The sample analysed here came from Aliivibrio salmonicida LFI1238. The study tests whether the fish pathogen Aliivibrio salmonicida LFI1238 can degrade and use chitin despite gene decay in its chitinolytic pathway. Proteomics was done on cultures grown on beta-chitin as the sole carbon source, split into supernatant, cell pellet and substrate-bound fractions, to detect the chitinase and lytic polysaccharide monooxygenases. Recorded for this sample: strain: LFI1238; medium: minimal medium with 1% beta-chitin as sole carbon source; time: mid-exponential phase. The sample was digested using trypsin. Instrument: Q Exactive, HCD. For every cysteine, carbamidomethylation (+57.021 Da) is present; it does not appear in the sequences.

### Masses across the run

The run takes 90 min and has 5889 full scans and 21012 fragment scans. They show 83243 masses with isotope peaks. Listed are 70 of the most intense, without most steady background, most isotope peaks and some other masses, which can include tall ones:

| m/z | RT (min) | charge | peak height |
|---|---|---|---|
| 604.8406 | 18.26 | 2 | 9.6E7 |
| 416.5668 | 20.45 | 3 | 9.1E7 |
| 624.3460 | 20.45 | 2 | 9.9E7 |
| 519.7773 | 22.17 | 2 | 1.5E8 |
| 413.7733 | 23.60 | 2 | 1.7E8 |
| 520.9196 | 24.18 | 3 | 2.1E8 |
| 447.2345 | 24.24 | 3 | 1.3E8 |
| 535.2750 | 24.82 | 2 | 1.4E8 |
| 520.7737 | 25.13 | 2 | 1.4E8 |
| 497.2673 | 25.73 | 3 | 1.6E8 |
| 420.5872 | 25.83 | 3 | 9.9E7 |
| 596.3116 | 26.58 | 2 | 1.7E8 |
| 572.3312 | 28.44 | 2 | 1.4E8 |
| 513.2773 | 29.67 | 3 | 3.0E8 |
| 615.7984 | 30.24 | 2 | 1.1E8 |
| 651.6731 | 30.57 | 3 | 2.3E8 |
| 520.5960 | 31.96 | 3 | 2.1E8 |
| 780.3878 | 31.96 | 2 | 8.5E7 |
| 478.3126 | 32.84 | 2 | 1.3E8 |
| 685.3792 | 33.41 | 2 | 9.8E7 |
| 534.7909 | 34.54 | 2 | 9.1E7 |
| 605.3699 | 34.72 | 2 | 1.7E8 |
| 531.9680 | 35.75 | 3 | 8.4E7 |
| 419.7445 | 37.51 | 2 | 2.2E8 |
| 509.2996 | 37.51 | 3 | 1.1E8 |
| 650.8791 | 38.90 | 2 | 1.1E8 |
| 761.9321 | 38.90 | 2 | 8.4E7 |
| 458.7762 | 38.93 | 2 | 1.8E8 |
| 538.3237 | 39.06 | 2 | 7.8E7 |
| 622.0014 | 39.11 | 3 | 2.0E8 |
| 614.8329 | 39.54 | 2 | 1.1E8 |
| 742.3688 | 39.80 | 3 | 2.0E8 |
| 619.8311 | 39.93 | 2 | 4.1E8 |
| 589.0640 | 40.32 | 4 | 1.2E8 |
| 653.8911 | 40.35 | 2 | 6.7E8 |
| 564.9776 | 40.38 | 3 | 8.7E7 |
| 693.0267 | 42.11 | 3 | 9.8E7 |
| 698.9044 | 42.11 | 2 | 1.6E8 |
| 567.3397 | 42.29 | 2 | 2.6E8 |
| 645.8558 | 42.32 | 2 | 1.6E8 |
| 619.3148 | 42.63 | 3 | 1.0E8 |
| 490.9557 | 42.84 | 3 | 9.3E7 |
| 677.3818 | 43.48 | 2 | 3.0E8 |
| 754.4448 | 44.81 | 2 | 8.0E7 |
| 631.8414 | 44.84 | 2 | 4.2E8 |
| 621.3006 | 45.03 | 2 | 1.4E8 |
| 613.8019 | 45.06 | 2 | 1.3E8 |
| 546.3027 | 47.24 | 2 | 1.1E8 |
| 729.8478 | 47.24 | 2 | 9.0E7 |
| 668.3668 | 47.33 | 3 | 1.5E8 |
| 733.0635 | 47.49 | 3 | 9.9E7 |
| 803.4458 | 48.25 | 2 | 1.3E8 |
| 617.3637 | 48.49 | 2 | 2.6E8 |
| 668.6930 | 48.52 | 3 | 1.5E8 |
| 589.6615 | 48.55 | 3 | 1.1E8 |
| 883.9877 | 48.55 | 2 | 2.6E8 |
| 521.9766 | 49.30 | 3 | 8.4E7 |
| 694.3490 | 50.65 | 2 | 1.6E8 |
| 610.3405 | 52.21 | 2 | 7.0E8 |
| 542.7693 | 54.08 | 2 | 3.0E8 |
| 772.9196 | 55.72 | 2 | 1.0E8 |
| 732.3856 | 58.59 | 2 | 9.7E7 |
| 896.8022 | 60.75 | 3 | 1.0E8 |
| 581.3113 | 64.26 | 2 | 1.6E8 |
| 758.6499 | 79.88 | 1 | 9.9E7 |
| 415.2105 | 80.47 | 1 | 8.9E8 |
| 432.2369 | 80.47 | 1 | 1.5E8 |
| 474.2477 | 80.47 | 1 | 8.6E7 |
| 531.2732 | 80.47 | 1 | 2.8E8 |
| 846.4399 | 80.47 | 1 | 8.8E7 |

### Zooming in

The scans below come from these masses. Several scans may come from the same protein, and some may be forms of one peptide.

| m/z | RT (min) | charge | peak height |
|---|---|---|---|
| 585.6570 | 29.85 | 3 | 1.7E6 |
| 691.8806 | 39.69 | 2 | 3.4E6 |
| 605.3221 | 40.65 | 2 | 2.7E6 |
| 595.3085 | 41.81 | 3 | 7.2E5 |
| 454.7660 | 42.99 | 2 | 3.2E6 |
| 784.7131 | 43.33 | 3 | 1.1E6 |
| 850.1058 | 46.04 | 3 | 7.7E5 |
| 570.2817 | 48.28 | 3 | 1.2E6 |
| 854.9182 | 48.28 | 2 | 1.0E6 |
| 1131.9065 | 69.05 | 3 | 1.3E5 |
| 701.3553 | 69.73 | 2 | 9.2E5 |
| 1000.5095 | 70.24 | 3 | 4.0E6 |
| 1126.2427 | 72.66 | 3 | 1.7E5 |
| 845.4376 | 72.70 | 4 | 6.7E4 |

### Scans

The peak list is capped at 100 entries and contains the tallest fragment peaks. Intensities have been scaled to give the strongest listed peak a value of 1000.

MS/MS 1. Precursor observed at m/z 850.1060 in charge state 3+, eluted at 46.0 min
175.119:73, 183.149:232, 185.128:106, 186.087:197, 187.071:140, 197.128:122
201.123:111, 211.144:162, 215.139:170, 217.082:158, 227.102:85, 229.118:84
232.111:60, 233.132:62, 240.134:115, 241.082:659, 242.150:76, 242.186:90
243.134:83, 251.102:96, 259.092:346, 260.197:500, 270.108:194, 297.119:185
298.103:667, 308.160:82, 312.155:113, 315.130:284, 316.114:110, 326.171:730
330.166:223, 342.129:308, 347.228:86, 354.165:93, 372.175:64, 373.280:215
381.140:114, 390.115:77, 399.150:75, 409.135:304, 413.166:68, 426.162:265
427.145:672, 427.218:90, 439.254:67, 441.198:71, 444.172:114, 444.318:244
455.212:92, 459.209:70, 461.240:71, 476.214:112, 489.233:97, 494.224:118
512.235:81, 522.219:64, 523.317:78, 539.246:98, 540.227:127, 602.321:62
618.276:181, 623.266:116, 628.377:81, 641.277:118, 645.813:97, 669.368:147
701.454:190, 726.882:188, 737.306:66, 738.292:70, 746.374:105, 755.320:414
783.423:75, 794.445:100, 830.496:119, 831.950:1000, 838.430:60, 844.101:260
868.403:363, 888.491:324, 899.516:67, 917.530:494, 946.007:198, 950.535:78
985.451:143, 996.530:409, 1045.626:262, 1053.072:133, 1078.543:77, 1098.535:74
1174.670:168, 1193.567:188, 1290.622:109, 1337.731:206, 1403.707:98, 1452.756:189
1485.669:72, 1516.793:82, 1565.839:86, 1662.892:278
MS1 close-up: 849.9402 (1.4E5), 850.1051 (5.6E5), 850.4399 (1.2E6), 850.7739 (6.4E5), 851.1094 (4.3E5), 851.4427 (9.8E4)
Fragment assignments: 260.197 y2, 373.280 y3, 444.318 y4, 701.454 y7, 830.496 y8, 917.530 y9, 1045.626 y10, 523.317 y10²⁺, 1174.670 y11, 1337.731 y12, 669.368 y12²⁺, 1452.756 y13, 726.882 y13²⁺, 1565.839 y14, 783.423 y14²⁺, 1662.892 y15, 831.950 y15²⁺, 888.491 y16²⁺, 946.007 y17²⁺, 996.530 y18²⁺, 1053.072 y19²⁺, 186.087 b2, 315.130 b3, 444.172 b4, 242.186 y2-H2O, 899.516 y9-H2O, 297.119 b3-H2O, 298.103 b3-NH3, 426.162 b4-H2O, 427.145 b4-NH3, 539.246 b5-H2O, 540.227 b5-NH3, 641.277 b6-NH3, 755.320 b7-H2O, 868.403 b8-H2O, 1078.543 b10-H2O, 1193.567 b11-H2O, 1485.669 b13-H2O, 844.101 precursor-H2O³⁺, 183.149 internal-LP-CO, 185.128 internal-AL, 187.071 internal-GE, 197.128 internal-LT-H2O, 201.123 internal-TV, 211.144 internal-LP, 215.139 internal-LT, 217.082 internal-TD, 229.118 internal-DL, 241.082 internal-EE-H2O, 243.134 internal-EL, 259.092 internal-EE, 312.155 internal-LTD-H2O, 316.114 internal-GEE, 326.171 internal-DLP, 330.166 internal-LTD, 354.165 internal-EEL-H2O, 372.175 internal-EEL, 427.218 internal-TDLP, 439.254 internal-DLPI, 459.209 internal-ELTD, 489.233 internal-PIDY, 618.276 internal-PIDYE, 746.374 internal-PIDYEK
Best hit: QGEELTDLPIDYEKSEGTVALLK
How sure: 99%
Runners-up: n/a
Protein: DSBA-like thioredoxin domain-containing protein (VSAL_II0075, B6EQ61)

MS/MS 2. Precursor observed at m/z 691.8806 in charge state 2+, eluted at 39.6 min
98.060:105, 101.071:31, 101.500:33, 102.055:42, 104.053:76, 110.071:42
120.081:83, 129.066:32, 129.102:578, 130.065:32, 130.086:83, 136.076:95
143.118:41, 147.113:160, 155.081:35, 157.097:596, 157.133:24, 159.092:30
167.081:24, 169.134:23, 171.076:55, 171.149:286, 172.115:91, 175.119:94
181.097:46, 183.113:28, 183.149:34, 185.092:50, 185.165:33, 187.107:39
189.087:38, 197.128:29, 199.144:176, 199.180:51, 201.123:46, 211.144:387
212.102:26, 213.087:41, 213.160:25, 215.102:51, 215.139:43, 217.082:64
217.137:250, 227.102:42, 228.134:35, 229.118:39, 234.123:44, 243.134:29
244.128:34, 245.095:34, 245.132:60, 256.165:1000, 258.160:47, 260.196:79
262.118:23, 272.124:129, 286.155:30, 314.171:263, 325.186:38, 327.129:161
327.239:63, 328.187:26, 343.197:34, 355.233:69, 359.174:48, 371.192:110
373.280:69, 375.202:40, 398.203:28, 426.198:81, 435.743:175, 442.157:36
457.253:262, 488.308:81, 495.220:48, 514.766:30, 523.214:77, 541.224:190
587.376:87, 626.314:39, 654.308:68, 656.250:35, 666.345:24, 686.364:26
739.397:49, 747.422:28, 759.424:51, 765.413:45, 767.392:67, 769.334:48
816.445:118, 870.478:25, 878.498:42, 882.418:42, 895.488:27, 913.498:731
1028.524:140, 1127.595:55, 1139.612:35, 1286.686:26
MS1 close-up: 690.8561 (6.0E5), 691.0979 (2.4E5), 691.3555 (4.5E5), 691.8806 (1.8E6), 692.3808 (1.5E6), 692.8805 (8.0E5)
Fragment assignments: 147.113 y1, 260.196 y2, 373.280 y3, 488.308 y4, 587.376 y5, 759.424 y7, 816.445 y8, 913.498 y9, 457.253 y9²⁺, 1028.524 y10, 514.766 y10²⁺, 1127.595 y11, 157.097 b2, 256.165 b3, 355.233 b4, 130.086 y1-NH3, 895.488 y9-H2O, 129.102 a2, 327.239 a4, 155.081 internal-PG, 171.149 internal-VV-CO, 185.092 internal-DP-CO, 187.107 internal-VD-CO, 199.144 internal-VV, 201.123 internal-DL-CO, 212.102 internal-PGG, 213.087 internal-DP, 215.102 internal-VD, 229.118 internal-DL, 272.124 internal-GDV, 314.171 internal-VVD, 327.129 internal-DPGG, 328.187 internal-VDL, 426.198 internal-PGGDV, 541.224 internal-PGGDVD
Best hit: GVVVDPGGDVDLLK
How sure: 99%
Runners-up: n/a
Protein: Metallo-beta-lactamase (VSAL_I1782, B6EN56)
Probable co-eluting peptide: MINFLVDEFKK, charge 2, m/z 692.37; its peaks: 245.132 b2, 359.174 b3, 666.345 y5, 765.413 y6, 878.498 y7, 1139.612 y9

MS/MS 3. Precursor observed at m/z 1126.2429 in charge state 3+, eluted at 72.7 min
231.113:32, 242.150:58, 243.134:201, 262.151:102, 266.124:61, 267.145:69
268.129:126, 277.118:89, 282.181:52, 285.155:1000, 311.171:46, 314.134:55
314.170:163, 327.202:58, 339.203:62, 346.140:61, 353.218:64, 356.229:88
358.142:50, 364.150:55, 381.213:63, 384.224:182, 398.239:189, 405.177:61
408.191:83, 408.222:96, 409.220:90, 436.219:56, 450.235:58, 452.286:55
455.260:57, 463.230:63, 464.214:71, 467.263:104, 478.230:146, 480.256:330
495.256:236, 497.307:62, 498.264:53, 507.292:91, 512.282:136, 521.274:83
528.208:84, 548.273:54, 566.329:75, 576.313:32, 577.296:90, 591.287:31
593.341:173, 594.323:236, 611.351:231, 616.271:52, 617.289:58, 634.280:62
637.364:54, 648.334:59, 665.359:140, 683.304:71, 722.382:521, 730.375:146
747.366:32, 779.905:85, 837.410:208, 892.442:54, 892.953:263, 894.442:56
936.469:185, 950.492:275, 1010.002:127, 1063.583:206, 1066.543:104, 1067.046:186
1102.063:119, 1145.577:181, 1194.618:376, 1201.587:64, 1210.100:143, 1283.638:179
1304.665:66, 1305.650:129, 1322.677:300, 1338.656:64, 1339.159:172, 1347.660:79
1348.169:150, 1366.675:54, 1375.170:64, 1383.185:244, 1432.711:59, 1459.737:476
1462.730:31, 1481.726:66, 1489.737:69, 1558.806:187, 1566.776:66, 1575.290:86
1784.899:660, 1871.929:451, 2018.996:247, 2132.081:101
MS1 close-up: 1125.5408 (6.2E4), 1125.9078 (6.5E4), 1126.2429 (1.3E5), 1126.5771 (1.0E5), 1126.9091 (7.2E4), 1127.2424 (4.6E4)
Fragment assignments: 262.151 y2, 409.220 y3, 480.256 y4, 593.341 y5, 722.382 y6, 837.410 y7, 950.492 y8, 1063.583 y9, 1194.618 y10, 1322.677 y11, 1459.737 y12, 730.375 y12²⁺, 1558.806 y13, 779.905 y13²⁺, 1784.899 y15, 892.953 y15²⁺, 1871.929 y16, 936.469 y16²⁺, 2018.996 y17, 1010.002 y17²⁺, 2132.081 y18, 1066.543 y18²⁺, 1102.063 y19²⁺, 1145.577 y20²⁺, 1210.100 y21²⁺, 1283.638 y22²⁺, 1347.660 y23²⁺, 1383.185 y24²⁺, 1432.711 y25²⁺, 1489.737 y26²⁺, 285.155 b3, 398.239 b4, 512.282 b5, 611.351 b6, 463.230 y4-NH3, 576.313 y5-NH3, 1304.665 y11-H2O, 1305.650 y11-NH3, 1201.587 y21-NH3²⁺, 1338.656 y23-H2O²⁺, 1339.159 y23-NH3²⁺, 267.145 b3-H2O, 268.129 b3-NH3, 381.213 b4-NH3, 495.256 b5-NH3, 594.323 b6-NH3, 665.359 b7-NH3, 243.134 internal-EI, 266.124 internal-HQ, 277.118 internal-FE, 314.134 internal-SPE, 314.170 internal-EIA, 327.202 internal-LNV, 346.140 internal-FES-H2O, 364.150 internal-FES, 384.224 internal-GLNV, 405.177 internal-QFE, 591.287 internal-PEVHQ, 1067.046 y18²⁺ isotope, 1348.169 y23²⁺ isotope
Best hit: NIGLNVAQFESALFSPEVHQMLLDEIAFSR with an M+1 precursor
How sure: 99%
Runners-up: n/a
Protein: DSBA-like thioredoxin domain-containing protein (VSAL_II0075, B6EQ61)

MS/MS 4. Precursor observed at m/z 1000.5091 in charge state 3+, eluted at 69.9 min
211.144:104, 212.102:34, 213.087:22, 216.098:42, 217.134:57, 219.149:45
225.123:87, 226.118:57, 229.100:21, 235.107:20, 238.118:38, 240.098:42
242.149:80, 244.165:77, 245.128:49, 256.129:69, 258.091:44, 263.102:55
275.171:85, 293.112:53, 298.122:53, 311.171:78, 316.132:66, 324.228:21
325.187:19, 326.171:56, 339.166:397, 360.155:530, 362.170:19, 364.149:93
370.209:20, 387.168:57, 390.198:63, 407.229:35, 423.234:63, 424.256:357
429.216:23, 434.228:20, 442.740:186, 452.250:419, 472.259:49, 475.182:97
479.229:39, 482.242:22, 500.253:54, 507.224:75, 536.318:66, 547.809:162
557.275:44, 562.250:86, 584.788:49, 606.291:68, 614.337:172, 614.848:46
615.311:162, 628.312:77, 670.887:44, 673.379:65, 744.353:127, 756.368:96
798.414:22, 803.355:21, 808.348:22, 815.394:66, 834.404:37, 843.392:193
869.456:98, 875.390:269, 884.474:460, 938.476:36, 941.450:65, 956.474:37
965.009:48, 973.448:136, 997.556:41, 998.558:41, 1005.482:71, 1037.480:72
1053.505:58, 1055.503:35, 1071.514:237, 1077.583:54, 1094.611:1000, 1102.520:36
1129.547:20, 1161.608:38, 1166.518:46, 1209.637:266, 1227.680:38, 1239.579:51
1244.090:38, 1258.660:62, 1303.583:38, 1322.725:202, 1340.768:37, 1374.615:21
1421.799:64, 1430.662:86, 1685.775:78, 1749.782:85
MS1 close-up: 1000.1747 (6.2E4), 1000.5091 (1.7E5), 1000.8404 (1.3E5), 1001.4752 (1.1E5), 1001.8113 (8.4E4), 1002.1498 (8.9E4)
Fragment assignments: -
Best hit: unidentified

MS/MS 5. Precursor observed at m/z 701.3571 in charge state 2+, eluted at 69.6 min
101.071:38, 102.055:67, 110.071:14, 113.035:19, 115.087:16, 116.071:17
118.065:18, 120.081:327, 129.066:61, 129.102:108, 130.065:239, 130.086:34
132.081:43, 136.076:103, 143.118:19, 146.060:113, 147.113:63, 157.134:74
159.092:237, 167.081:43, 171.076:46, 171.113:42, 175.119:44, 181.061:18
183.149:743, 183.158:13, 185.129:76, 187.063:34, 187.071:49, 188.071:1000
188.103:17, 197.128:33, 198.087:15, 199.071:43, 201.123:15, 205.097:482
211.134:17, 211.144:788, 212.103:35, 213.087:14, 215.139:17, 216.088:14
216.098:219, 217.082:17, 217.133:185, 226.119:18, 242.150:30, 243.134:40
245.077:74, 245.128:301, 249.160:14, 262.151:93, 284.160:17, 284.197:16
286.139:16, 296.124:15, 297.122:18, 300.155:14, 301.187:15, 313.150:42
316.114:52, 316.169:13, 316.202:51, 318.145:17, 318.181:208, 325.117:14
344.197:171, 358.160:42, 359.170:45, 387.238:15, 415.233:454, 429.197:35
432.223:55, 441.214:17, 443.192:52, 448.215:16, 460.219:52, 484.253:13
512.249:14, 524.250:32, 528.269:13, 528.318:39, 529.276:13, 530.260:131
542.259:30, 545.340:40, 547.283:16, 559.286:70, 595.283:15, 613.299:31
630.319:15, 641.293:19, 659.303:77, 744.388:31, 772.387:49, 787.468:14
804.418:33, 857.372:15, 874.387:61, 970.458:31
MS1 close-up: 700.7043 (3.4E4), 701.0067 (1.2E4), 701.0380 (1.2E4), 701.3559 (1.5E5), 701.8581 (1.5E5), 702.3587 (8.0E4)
Fragment assignments: 205.097 y1, 318.181 y2, 415.233 y3, 528.318 y4, 772.387 y6, 216.098 b2, 313.150 b3, 460.219 b4, 559.286 b5, 630.319 b6, 874.387 b8, 198.087 b2-H2O, 199.071 b2-NH3, 296.124 b3-NH3, 443.192 b4-NH3, 542.259 b5-NH3, 613.299 b6-NH3, 857.372 b8-NH3, 970.458 b9-NH3, 188.103 a2, 432.223 a4, 286.139 internal-VAD, 316.114 internal-ADE, 344.197 internal-PFV, 358.160 internal-DEL, 359.170 internal-NPF, 429.197 internal-ADEL, 530.260 internal-PFVAD, 659.303 internal-PFVADE, 102.055 Imm-E, 120.081 Imm-F, 159.092 Imm-W
Best hit: TNPFVADELPLW
How sure: 99%
Runners-up: n/a
Protein: Metallo-beta-lactamase (VSAL_I1782, B6EN56)

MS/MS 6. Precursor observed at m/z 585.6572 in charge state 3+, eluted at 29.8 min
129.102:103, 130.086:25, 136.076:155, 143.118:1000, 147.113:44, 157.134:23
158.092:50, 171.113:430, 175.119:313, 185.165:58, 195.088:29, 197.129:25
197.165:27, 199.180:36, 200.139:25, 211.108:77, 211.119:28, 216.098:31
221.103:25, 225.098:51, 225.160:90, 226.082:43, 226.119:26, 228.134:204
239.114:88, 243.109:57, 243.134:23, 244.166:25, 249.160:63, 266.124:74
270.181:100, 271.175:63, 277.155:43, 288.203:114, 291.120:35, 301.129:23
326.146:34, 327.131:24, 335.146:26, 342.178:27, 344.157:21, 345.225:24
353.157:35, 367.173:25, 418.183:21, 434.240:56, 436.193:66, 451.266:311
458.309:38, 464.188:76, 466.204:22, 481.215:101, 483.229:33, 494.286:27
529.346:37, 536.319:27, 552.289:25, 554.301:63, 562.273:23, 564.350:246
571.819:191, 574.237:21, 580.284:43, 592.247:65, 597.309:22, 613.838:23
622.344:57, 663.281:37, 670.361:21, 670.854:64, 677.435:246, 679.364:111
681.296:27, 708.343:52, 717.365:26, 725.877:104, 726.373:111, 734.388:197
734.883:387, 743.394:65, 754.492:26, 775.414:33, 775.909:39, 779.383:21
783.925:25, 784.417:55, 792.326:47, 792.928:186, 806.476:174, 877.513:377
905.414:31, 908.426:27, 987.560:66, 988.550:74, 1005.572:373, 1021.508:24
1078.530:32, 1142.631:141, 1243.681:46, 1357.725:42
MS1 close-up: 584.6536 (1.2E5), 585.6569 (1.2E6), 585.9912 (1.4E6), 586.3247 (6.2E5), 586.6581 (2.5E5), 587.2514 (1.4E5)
Fragment assignments: 175.119 y1, 288.203 y2, 451.266 y3, 564.350 y4, 677.435 y5, 806.476 y6, 877.513 y7, 1005.572 y8, 1142.631 y9, 571.819 y9²⁺, 1243.681 y10, 622.344 y10²⁺, 1357.725 y11, 679.364 y11²⁺, 743.394 y12²⁺, 792.928 y13²⁺, 171.113 b2, 270.181 b3, 1078.530 b10, 734.388 b13²⁺, 158.092 y1-NH3, 271.175 y2-NH3, 434.240 y3-NH3, 987.560 y8-H2O, 988.550 y8-NH3, 494.286 y8-H2O²⁺, 670.361 y11-H2O²⁺, 670.854 y11-NH3²⁺, 734.883 y12-NH3²⁺, 783.925 y13-H2O²⁺, 784.417 y13-NH3²⁺, 143.118 a2, 200.139 internal-VQ-CO, 211.119 internal-TH-CO, 216.098 internal-NT, 221.103 internal-TH-H2O, 228.134 internal-VQ, 239.114 internal-TH, 243.109 internal-QN, 243.134 internal-EL, 249.160 internal-LY-CO, 266.124 internal-HQ, 277.155 internal-LY, 326.146 internal-QNT-H2O, 335.146 internal-NTH-H2O, 342.178 internal-VQN, 344.157 internal-QNT, 353.157 internal-NTH, 367.173 internal-THQ, 466.204 internal-HQAE, 481.215 internal-QNTH, 136.076 Imm-Y
Best hit: GLVQNTHQAELLYIR
How sure: 99%
Runners-up: n/a
Protein: Multiprotein complex assembly protein (VSAL_I2048, B6EHS0)

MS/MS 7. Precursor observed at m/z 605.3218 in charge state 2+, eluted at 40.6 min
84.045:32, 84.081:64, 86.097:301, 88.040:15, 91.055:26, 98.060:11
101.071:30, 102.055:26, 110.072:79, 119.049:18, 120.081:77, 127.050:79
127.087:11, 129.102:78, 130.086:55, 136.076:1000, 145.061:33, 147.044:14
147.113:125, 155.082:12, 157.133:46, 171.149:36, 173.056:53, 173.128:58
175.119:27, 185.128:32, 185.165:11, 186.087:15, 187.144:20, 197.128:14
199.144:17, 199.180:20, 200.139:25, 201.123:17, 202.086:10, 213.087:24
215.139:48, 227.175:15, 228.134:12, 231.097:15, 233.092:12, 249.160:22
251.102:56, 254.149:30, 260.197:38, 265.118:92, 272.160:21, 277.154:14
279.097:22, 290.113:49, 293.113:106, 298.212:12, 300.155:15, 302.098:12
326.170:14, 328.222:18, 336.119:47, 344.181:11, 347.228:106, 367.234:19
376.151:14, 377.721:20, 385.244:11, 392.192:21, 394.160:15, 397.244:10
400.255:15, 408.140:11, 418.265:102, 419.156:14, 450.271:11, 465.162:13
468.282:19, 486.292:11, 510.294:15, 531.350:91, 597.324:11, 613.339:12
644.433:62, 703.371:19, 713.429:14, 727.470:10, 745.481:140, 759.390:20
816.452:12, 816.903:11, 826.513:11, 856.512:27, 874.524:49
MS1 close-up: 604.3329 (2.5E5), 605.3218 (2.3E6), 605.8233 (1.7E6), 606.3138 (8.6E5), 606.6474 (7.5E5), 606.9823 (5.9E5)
Fragment assignments: 147.113 y1, 260.197 y2, 347.228 y3, 418.265 y4, 531.350 y5, 644.433 y6, 745.481 y7, 874.524 y8, 173.056 b2, 336.119 b3, 465.162 b4, 129.102 y1-H2O, 130.086 y1-NH3, 400.255 y4-H2O, 727.470 y7-H2O, 856.512 y8-H2O, 510.294 y9-H2O²⁺, 145.061 a2, 157.133 internal-IA-CO, 173.128 internal-SI-CO, 185.128 internal-IA, 187.144 internal-TL-CO, 197.128 internal-TL-H2O, 199.180 internal-LI-CO, 201.123 internal-SI, 213.087 internal-ET-H2O, 215.139 internal-TL, 227.175 internal-LI, 231.097 internal-ET, 251.102 internal-DY-CO, 254.149 internal-IAS-H2O, 265.118 internal-YE-CO, 272.160 internal-IAS, 279.097 internal-DY, 293.113 internal-YE, 298.212 internal-LIA, 326.170 internal-ETL-H2O, 328.222 internal-TLI, 344.181 internal-ETL, 376.151 internal-YET-H2O, 385.244 internal-LIAS, 394.160 internal-YET, 408.140 internal-DYE, 84.045 Imm-E-H2O, 84.081 Imm-K-NH3, 86.097 Imm-L/I, 88.040 Imm-D, 102.055 Imm-E, 136.076 Imm-Y
Best hit: GDYETLIASIK
How sure: 99%
Runners-up: n/a
Protein: Metallo-beta-lactamase (VSAL_I1782, B6EN56)

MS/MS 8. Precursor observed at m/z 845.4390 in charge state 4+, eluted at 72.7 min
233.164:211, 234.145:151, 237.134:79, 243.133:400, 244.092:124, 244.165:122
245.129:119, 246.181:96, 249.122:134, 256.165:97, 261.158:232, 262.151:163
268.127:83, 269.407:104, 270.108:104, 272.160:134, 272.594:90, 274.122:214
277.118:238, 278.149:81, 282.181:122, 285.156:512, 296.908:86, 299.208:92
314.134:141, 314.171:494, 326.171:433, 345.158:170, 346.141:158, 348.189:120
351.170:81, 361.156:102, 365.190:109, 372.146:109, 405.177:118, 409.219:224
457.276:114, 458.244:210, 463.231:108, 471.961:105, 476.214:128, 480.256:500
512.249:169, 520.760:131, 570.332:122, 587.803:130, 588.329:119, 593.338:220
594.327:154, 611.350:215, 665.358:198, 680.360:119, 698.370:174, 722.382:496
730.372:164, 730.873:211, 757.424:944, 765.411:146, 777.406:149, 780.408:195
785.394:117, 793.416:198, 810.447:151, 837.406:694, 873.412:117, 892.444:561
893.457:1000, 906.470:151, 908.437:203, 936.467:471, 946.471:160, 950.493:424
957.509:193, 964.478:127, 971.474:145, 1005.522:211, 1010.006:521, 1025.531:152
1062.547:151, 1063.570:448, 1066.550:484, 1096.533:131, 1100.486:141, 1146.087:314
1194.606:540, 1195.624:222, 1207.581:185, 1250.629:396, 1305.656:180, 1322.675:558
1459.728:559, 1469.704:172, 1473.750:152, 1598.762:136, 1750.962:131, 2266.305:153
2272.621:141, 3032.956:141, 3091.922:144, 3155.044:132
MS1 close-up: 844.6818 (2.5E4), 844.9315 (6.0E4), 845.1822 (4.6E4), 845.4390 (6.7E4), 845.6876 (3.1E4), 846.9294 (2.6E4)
Fragment assignments: 262.151 y2, 409.219 y3, 480.256 y4, 593.338 y5, 722.382 y6, 837.406 y7, 950.493 y8, 1063.570 y9, 1322.675 y11, 1459.728 y12, 730.372 y12²⁺, 936.467 y16²⁺, 1010.006 y17²⁺, 1066.550 y18²⁺, 285.156 b3, 611.350 b6, 810.447 b8, 957.509 b9, 463.231 y4-NH3, 1305.656 y11-NH3, 268.127 b3-NH3, 594.327 b6-NH3, 665.358 b7-NH3, 793.416 b8-NH3, 272.160 internal-SAL, 314.134 internal-SPE, 314.171 internal-EIA, 326.171 internal-PEV, 348.189 internal-LFS, 365.190 internal-VHQ, 405.177 internal-QFE, 476.214 internal-AQFE, 730.873 y12²⁺ isotope
Best hit: NIGLNVAQFESALFSPEVHQMLLDEIAFSR with an M+3 precursor
How sure: 90%
Runners-up: n/a
Protein: DSBA-like thioredoxin domain-containing protein (VSAL_II0075, B6EQ61)

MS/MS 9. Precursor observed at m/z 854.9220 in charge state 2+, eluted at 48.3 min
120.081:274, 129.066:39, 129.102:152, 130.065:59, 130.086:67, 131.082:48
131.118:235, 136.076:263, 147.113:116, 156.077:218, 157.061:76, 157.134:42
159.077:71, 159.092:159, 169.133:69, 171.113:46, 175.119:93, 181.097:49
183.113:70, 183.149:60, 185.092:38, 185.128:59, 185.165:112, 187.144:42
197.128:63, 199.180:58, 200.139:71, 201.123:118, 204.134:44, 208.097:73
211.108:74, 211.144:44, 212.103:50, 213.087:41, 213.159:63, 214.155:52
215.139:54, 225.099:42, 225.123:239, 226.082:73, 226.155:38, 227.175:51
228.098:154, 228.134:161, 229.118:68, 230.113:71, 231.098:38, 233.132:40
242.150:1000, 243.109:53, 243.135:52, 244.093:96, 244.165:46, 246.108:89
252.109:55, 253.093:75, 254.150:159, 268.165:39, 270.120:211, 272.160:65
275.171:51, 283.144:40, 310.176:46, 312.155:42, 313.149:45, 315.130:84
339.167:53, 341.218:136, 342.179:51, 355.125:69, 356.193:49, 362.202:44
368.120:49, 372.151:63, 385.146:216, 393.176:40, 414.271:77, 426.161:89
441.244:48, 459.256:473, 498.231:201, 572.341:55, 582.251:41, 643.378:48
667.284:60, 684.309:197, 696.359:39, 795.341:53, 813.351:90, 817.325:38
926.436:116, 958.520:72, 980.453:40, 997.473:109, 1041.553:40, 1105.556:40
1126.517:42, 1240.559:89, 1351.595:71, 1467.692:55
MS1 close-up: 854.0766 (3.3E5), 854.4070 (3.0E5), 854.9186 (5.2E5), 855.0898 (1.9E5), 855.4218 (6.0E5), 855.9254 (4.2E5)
Fragment assignments: 156.077 y1, 270.120 y2, 385.146 y3, 498.231 y4, 684.309 y5, 813.351 y6, 926.436 y7, 997.473 y8, 1126.517 y9, 1240.559 y10, 1467.692 y12, 242.150 b2, 341.218 b3, 252.109 y2-H2O, 253.093 y2-NH3, 368.120 y3-NH3, 667.284 y5-NH3, 795.341 y6-H2O, 980.453 y8-NH3, 1351.595 y11-NH3, 225.123 b2-NH3, 214.155 a2, 315.130 internal-NEA, 342.179 internal-VQN, 356.193 internal-QVQ, 372.151 internal-QNE, 159.092 Imm-W
Best hit: IQVQNEALEWLDNH
How sure: 99%
Runners-up: n/a
Protein: Multiprotein complex assembly protein (VSAL_I2048, B6EHS0)
Probable co-eluting peptide: GTIFWM(ox)DSLAIPSGAK, charge 2, m/z 855.43; its peaks: 147.113 y1, 159.077 b2, 272.160 b3, 275.171 y3, 362.202 y4, 459.256 y5, 572.341 y6, 643.378 y7, 958.520 y10, 1105.556 y11

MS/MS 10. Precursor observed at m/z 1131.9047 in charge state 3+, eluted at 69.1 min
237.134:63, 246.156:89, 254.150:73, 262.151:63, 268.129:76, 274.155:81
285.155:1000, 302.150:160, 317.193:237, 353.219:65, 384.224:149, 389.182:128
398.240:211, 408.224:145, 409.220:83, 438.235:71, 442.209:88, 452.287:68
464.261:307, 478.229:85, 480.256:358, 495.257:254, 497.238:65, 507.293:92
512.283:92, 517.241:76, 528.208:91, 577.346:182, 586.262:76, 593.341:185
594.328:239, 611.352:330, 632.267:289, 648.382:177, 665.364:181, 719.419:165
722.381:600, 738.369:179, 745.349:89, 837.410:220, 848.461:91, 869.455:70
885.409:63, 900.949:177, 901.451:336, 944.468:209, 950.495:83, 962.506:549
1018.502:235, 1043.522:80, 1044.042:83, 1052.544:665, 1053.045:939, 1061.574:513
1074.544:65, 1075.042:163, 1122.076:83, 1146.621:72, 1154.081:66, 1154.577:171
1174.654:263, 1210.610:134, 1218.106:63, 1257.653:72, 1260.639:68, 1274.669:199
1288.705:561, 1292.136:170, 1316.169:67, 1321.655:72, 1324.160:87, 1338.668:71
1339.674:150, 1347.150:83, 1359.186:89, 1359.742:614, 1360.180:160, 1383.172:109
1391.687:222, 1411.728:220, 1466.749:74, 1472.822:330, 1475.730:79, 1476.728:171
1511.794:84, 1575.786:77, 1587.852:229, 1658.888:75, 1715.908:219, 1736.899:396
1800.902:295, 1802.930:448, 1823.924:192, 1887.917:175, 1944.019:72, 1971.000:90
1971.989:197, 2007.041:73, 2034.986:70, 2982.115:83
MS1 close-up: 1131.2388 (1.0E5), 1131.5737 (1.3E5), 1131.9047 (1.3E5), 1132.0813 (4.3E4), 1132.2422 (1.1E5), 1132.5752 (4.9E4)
Fragment assignments: 262.151 y2, 409.220 y3, 480.256 y4, 593.341 y5, 722.381 y6, 837.410 y7, 950.495 y8, 1210.610 y10, 1338.668 y11, 1475.730 y12, 738.369 y12²⁺, 1800.902 y15, 900.949 y15²⁺, 1887.917 y16, 944.468 y16²⁺, 2034.986 y17, 1074.544 y18²⁺, 1218.106 y21²⁺, 285.155 b3, 398.240 b4, 512.283 b5, 611.352 b6, 1146.621 y10-CH4SO, 1274.669 y11-CH4SO, 1321.655 y11-NH3, 1411.728 y12-CH4SO, 1736.899 y15-CH4SO, 1823.924 y16-CH4SO, 1971.000 y17-CH4SO, 1347.150 y23-NH3²⁺, 268.129 b3-NH3, 495.257 b5-NH3, 594.328 b6-NH3, 665.364 b7-NH3, 384.224 internal-GLNV, 901.451 y15²⁺ isotope, 1075.042 y18²⁺ isotope, 1339.674 y11 isotope, 1476.728 y12 isotope, 1971.989 y17-CH4SO isotope
Best hit: NIGLNVAQFESALFSPEVHQM(ox)LLDEIAFSR with an M+2 precursor
How sure: 70%
Runners-up: NIGLNVAQ(deam)FESALFSPEVHQM(ox)LLDEIAFSR with an M+1 precursor (prob. 30%)
Protein: DSBA-like thioredoxin domain-containing protein (VSAL_II0075, B6EQ61)

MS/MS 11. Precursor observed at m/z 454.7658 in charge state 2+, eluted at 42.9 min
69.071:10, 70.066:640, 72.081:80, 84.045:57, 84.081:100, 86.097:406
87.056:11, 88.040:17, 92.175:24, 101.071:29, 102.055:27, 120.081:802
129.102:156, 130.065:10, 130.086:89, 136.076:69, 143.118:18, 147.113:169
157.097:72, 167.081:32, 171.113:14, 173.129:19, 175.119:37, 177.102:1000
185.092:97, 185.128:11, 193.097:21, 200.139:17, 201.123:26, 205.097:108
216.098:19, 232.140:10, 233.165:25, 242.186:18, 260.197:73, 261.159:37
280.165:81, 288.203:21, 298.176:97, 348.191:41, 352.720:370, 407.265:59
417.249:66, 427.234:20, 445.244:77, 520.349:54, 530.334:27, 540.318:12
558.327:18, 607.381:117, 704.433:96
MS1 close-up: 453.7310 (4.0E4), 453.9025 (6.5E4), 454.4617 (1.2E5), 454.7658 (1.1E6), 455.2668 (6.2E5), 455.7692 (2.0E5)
Fragment assignments: 147.113 y1, 260.197 y2, 407.265 y3, 520.349 y4, 607.381 y5, 704.433 y6, 352.720 y6²⁺, 205.097 b2, 129.102 y1-H2O, 130.086 y1-NH3, 242.186 y2-H2O, 417.249 y7-H2O²⁺, 177.102 a2, 157.097 internal-PS-CO, 167.081 internal-PS-H2O, 173.129 internal-SL-CO, 185.092 internal-PS, 201.123 internal-SL, 233.165 internal-LF-CO, 261.159 internal-LF, 280.165 internal-PSL-H2O, 298.176 internal-PSL, 348.191 internal-SLF, 445.244 internal-FPSL, 558.327 internal-PSLFL, 70.066 Imm-P, 84.081 Imm-K-NH3, 86.097 Imm-L/I, 120.081 Imm-F
Best hit: GFPSLFLK
How sure: 99%
Runners-up: n/a
Protein: DSBA-like thioredoxin domain-containing protein (VSAL_II0075, B6EQ61)

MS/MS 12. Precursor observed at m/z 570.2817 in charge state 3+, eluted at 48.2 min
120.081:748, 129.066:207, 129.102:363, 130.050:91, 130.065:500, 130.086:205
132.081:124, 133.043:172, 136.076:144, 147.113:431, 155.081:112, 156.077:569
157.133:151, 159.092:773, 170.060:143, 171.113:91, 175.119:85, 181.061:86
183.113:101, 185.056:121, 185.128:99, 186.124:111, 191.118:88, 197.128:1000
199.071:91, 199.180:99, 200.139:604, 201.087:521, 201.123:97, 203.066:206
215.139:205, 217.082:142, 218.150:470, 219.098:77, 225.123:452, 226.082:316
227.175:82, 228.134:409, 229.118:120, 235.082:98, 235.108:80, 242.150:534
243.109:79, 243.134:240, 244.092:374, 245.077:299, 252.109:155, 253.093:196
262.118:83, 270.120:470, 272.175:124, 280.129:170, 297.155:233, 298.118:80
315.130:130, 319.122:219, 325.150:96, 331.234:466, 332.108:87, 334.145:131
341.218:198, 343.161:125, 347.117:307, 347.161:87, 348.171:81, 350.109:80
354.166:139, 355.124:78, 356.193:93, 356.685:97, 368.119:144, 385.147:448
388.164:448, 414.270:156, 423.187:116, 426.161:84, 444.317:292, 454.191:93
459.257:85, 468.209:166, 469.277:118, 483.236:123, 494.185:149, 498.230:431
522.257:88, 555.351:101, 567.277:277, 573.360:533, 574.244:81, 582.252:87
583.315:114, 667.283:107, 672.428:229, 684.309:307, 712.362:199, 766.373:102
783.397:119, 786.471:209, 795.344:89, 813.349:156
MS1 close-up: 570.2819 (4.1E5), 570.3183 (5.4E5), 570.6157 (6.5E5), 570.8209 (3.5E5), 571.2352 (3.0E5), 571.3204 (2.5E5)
The same neutral mass as scan 9, in a different charge state and at about the same time. The peaks in common include scan 9's b2, b3, y1, y2, y3, y4, y5 and y6.
Fragment assignments: 156.077 y1, 270.120 y2, 385.147 y3, 498.230 y4, 684.309 y5, 813.349 y6, 242.150 b2, 341.218 b3, 469.277 b4, 583.315 b5, 712.362 b6, 783.397 b7, 252.109 y2-H2O, 253.093 y2-NH3, 368.119 y3-NH3, 667.283 y5-NH3, 334.145 y5-NH3²⁺, 795.344 y6-H2O, 225.123 b2-NH3, 766.373 b7-NH3, 315.130 internal-NEA, 343.161 internal-LDN, 356.193 internal-QVQ, 159.092 Imm-W
Best hit: IQVQNEALEWLDNH
How sure: 99%
Runners-up: n/a
Protein: Multiprotein complex assembly protein (VSAL_I2048, B6EHS0)

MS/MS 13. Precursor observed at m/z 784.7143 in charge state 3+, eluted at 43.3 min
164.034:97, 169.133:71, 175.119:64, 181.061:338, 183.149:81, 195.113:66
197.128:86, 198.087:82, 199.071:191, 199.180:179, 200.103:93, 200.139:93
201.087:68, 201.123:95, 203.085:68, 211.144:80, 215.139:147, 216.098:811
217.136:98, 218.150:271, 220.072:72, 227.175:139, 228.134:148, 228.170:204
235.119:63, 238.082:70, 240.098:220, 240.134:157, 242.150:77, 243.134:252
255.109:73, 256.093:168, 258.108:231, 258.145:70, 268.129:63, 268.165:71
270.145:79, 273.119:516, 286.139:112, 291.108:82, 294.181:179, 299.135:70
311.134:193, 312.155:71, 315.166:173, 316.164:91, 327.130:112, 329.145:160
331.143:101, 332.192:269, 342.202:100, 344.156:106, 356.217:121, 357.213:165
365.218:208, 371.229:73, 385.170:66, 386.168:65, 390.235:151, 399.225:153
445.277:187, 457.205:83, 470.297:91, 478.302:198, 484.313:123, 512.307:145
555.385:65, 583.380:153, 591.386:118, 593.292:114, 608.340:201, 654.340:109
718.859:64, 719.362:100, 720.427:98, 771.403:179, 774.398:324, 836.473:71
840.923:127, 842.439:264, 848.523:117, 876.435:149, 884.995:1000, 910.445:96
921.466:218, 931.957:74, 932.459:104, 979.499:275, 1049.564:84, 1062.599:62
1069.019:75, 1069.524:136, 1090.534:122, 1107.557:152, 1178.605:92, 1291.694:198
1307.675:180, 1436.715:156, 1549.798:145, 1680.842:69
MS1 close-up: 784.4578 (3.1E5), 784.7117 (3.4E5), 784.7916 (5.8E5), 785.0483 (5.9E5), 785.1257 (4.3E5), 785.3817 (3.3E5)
Fragment assignments: 218.150 y2, 332.192 y3, 445.277 y4, 608.340 y5, 771.403 y6, 842.439 y7, 979.499 y8, 1107.557 y9, 1307.675 y11, 654.340 y11²⁺, 1436.715 y12, 718.859 y12²⁺, 1549.798 y13, 1680.842 y14, 840.923 y14²⁺, 876.435 y15²⁺, 1069.019 y19²⁺, 216.098 b2, 273.119 b3, 344.156 b4, 200.139 y2-H2O, 201.123 y2-NH3, 315.166 y3-NH3, 1090.534 y9-NH3, 931.957 y16-NH3²⁺, 198.087 b2-H2O, 199.071 b2-NH3, 255.109 b3-H2O, 256.093 b3-NH3, 327.130 b4-NH3, 316.164 a4, 240.098 internal-GAE-H2O, 258.108 internal-GAE, 311.134 internal-AEQ-H2O, 329.145 internal-AEQ, 331.143 internal-QAM, 386.168 internal-QGAE, 719.362 y12²⁺ isotope, 932.459 y16-NH3²⁺ isotope, 1069.524 y19²⁺ isotope
Best hit: SQGAEQAMLESIQHAYYLNAK
How sure: 99%
Runners-up: n/a
Protein: DSBA-like thioredoxin domain-containing protein (VSAL_II0075, B6EQ61)
Probable co-eluting peptide: VKELLPPVAILEKFPATDTAAK, charge 3, m/z 784.46; its peaks: 228.170 b2, 357.213 b3, 390.235 y4, 470.297 b4, 583.380 b5, 774.398 y8, 921.466 y9, 1049.564 y10, 1178.605 y11, 1291.694 y12

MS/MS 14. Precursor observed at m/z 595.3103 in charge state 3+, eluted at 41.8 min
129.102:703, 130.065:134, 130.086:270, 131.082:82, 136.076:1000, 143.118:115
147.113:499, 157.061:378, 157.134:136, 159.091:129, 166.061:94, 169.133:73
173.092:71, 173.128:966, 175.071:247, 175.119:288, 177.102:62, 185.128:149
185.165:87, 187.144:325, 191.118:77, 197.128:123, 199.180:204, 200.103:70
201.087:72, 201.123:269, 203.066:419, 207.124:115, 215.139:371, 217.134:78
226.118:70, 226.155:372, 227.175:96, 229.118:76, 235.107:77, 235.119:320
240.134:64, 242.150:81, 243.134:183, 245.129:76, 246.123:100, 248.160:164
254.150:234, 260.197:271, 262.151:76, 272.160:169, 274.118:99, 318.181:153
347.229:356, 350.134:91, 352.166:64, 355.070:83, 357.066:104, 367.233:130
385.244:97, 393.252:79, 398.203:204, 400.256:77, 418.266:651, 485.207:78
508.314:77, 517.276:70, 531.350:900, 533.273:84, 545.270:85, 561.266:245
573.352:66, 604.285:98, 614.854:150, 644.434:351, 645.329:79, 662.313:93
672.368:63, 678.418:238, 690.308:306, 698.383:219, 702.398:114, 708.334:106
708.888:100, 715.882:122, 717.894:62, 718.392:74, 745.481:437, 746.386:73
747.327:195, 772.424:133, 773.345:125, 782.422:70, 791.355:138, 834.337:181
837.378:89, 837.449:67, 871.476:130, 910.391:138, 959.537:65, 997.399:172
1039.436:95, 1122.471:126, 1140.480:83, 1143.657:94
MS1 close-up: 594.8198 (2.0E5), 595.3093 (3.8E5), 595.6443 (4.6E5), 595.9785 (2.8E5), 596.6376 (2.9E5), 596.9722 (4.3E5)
Compared with scan 7, this peptide measures about 574.28 Da heavier. Recurring here: that scan's y1, y2, y3, y4, y5, y6 and y7. Shifted by that mass: that scan's b2 to 747.327 (b7 here), b3 to 910.391 (b8 here), b4 to 1039.436 (b9 here).
Fragment assignments: 147.113 y1, 260.197 y2, 347.229 y3, 418.266 y4, 531.350 y5, 644.434 y6, 745.481 y7, 717.894 y13²⁺, 203.066 b2, 350.134 b3, 747.327 b7, 910.391 b8, 1039.436 b9, 1140.480 b10, 129.102 y1-H2O, 130.086 y1-NH3, 400.256 y4-H2O, 201.123 y4-NH3²⁺, 708.888 y13-H2O²⁺, 782.422 y14-H2O²⁺, 1122.471 b10-H2O, 175.071 a2, 385.244 internal-LIAS, 398.203 internal-PKGD, 561.266 internal-PKGDY, 690.308 internal-PKGDYE, 136.076 Imm-Y, 718.392 y13²⁺ isotope
Best hit: SDFPKGDYETLIASIK
How sure: 99%
Runners-up: n/a
Protein: Metallo-beta-lactamase (VSAL_I1782, B6EN56)
Probable co-eluting peptide: SLAEPHPSWQVALEKEWLVR, charge 4, m/z 594.57; its peaks: 175.119 y1, 272.160 b3, 573.352 y4, 702.398 y5, 1143.657 y9

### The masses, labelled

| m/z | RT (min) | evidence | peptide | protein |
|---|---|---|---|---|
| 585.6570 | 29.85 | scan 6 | GLVQNTHQAELLYIR | Multiprotein complex assembly protein (B6EHS0) |
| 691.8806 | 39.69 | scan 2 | GVVVDPGGDVDLLK | Metallo-beta-lactamase (B6EN56) |
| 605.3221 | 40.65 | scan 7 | GDYETLIASIK | Metallo-beta-lactamase (B6EN56) |
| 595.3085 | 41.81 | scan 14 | SDFPKGDYETLIASIK | Metallo-beta-lactamase (B6EN56) |
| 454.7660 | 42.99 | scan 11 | GFPSLFLK | DSBA-like thioredoxin domain-containing protein (B6EQ61) |
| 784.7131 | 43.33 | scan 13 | SQGAEQAMLESIQHAYYLNAK | DSBA-like thioredoxin domain-containing protein (B6EQ61) |
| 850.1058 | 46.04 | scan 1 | QGEELTDLPIDYEKSEGTVALLK | DSBA-like thioredoxin domain-containing protein (B6EQ61) |
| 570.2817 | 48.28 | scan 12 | IQVQNEALEWLDNH | Multiprotein complex assembly protein (B6EHS0) |
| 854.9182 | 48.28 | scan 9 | IQVQNEALEWLDNH | Multiprotein complex assembly protein (B6EHS0) |
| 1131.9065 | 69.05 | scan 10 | NIGLNVAQFESALFSPEVHQM(ox)LLDEIAFSR with an M+2 precursor (uncertain) | DSBA-like thioredoxin domain-containing protein (B6EQ61) |
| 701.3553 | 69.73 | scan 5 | TNPFVADELPLW | Metallo-beta-lactamase (B6EN56) |
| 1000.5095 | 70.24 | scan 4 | unassigned | - |
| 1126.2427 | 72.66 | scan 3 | NIGLNVAQFESALFSPEVHQMLLDEIAFSR with an M+1 precursor | DSBA-like thioredoxin domain-containing protein (B6EQ61) |
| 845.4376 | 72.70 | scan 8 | NIGLNVAQFESALFSPEVHQMLLDEIAFSR with an M+3 precursor | DSBA-like thioredoxin domain-containing protein (B6EQ61) |

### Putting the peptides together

- Scans 1, 3, 8, 10, 11 and 13: 4 peptides of DSBA-like thioredoxin domain-containing protein (VSAL_II0075, B6EQ61). These scans cover residues 103-123, 137-166 and 172-202 of its 206 residues.
- Scans 2, 5, 7 and 14: 4 peptides of Metallo-beta-lactamase (VSAL_I1782, B6EN56). These scans cover residues 28-41, 163-178 and 206-217 of its 217 residues.
- Scans 6, 9 and 12: 2 peptides of Multiprotein complex assembly protein (VSAL_I2048, B6EHS0). These scans cover residues 140-154 and 216-229 of its 229 residues.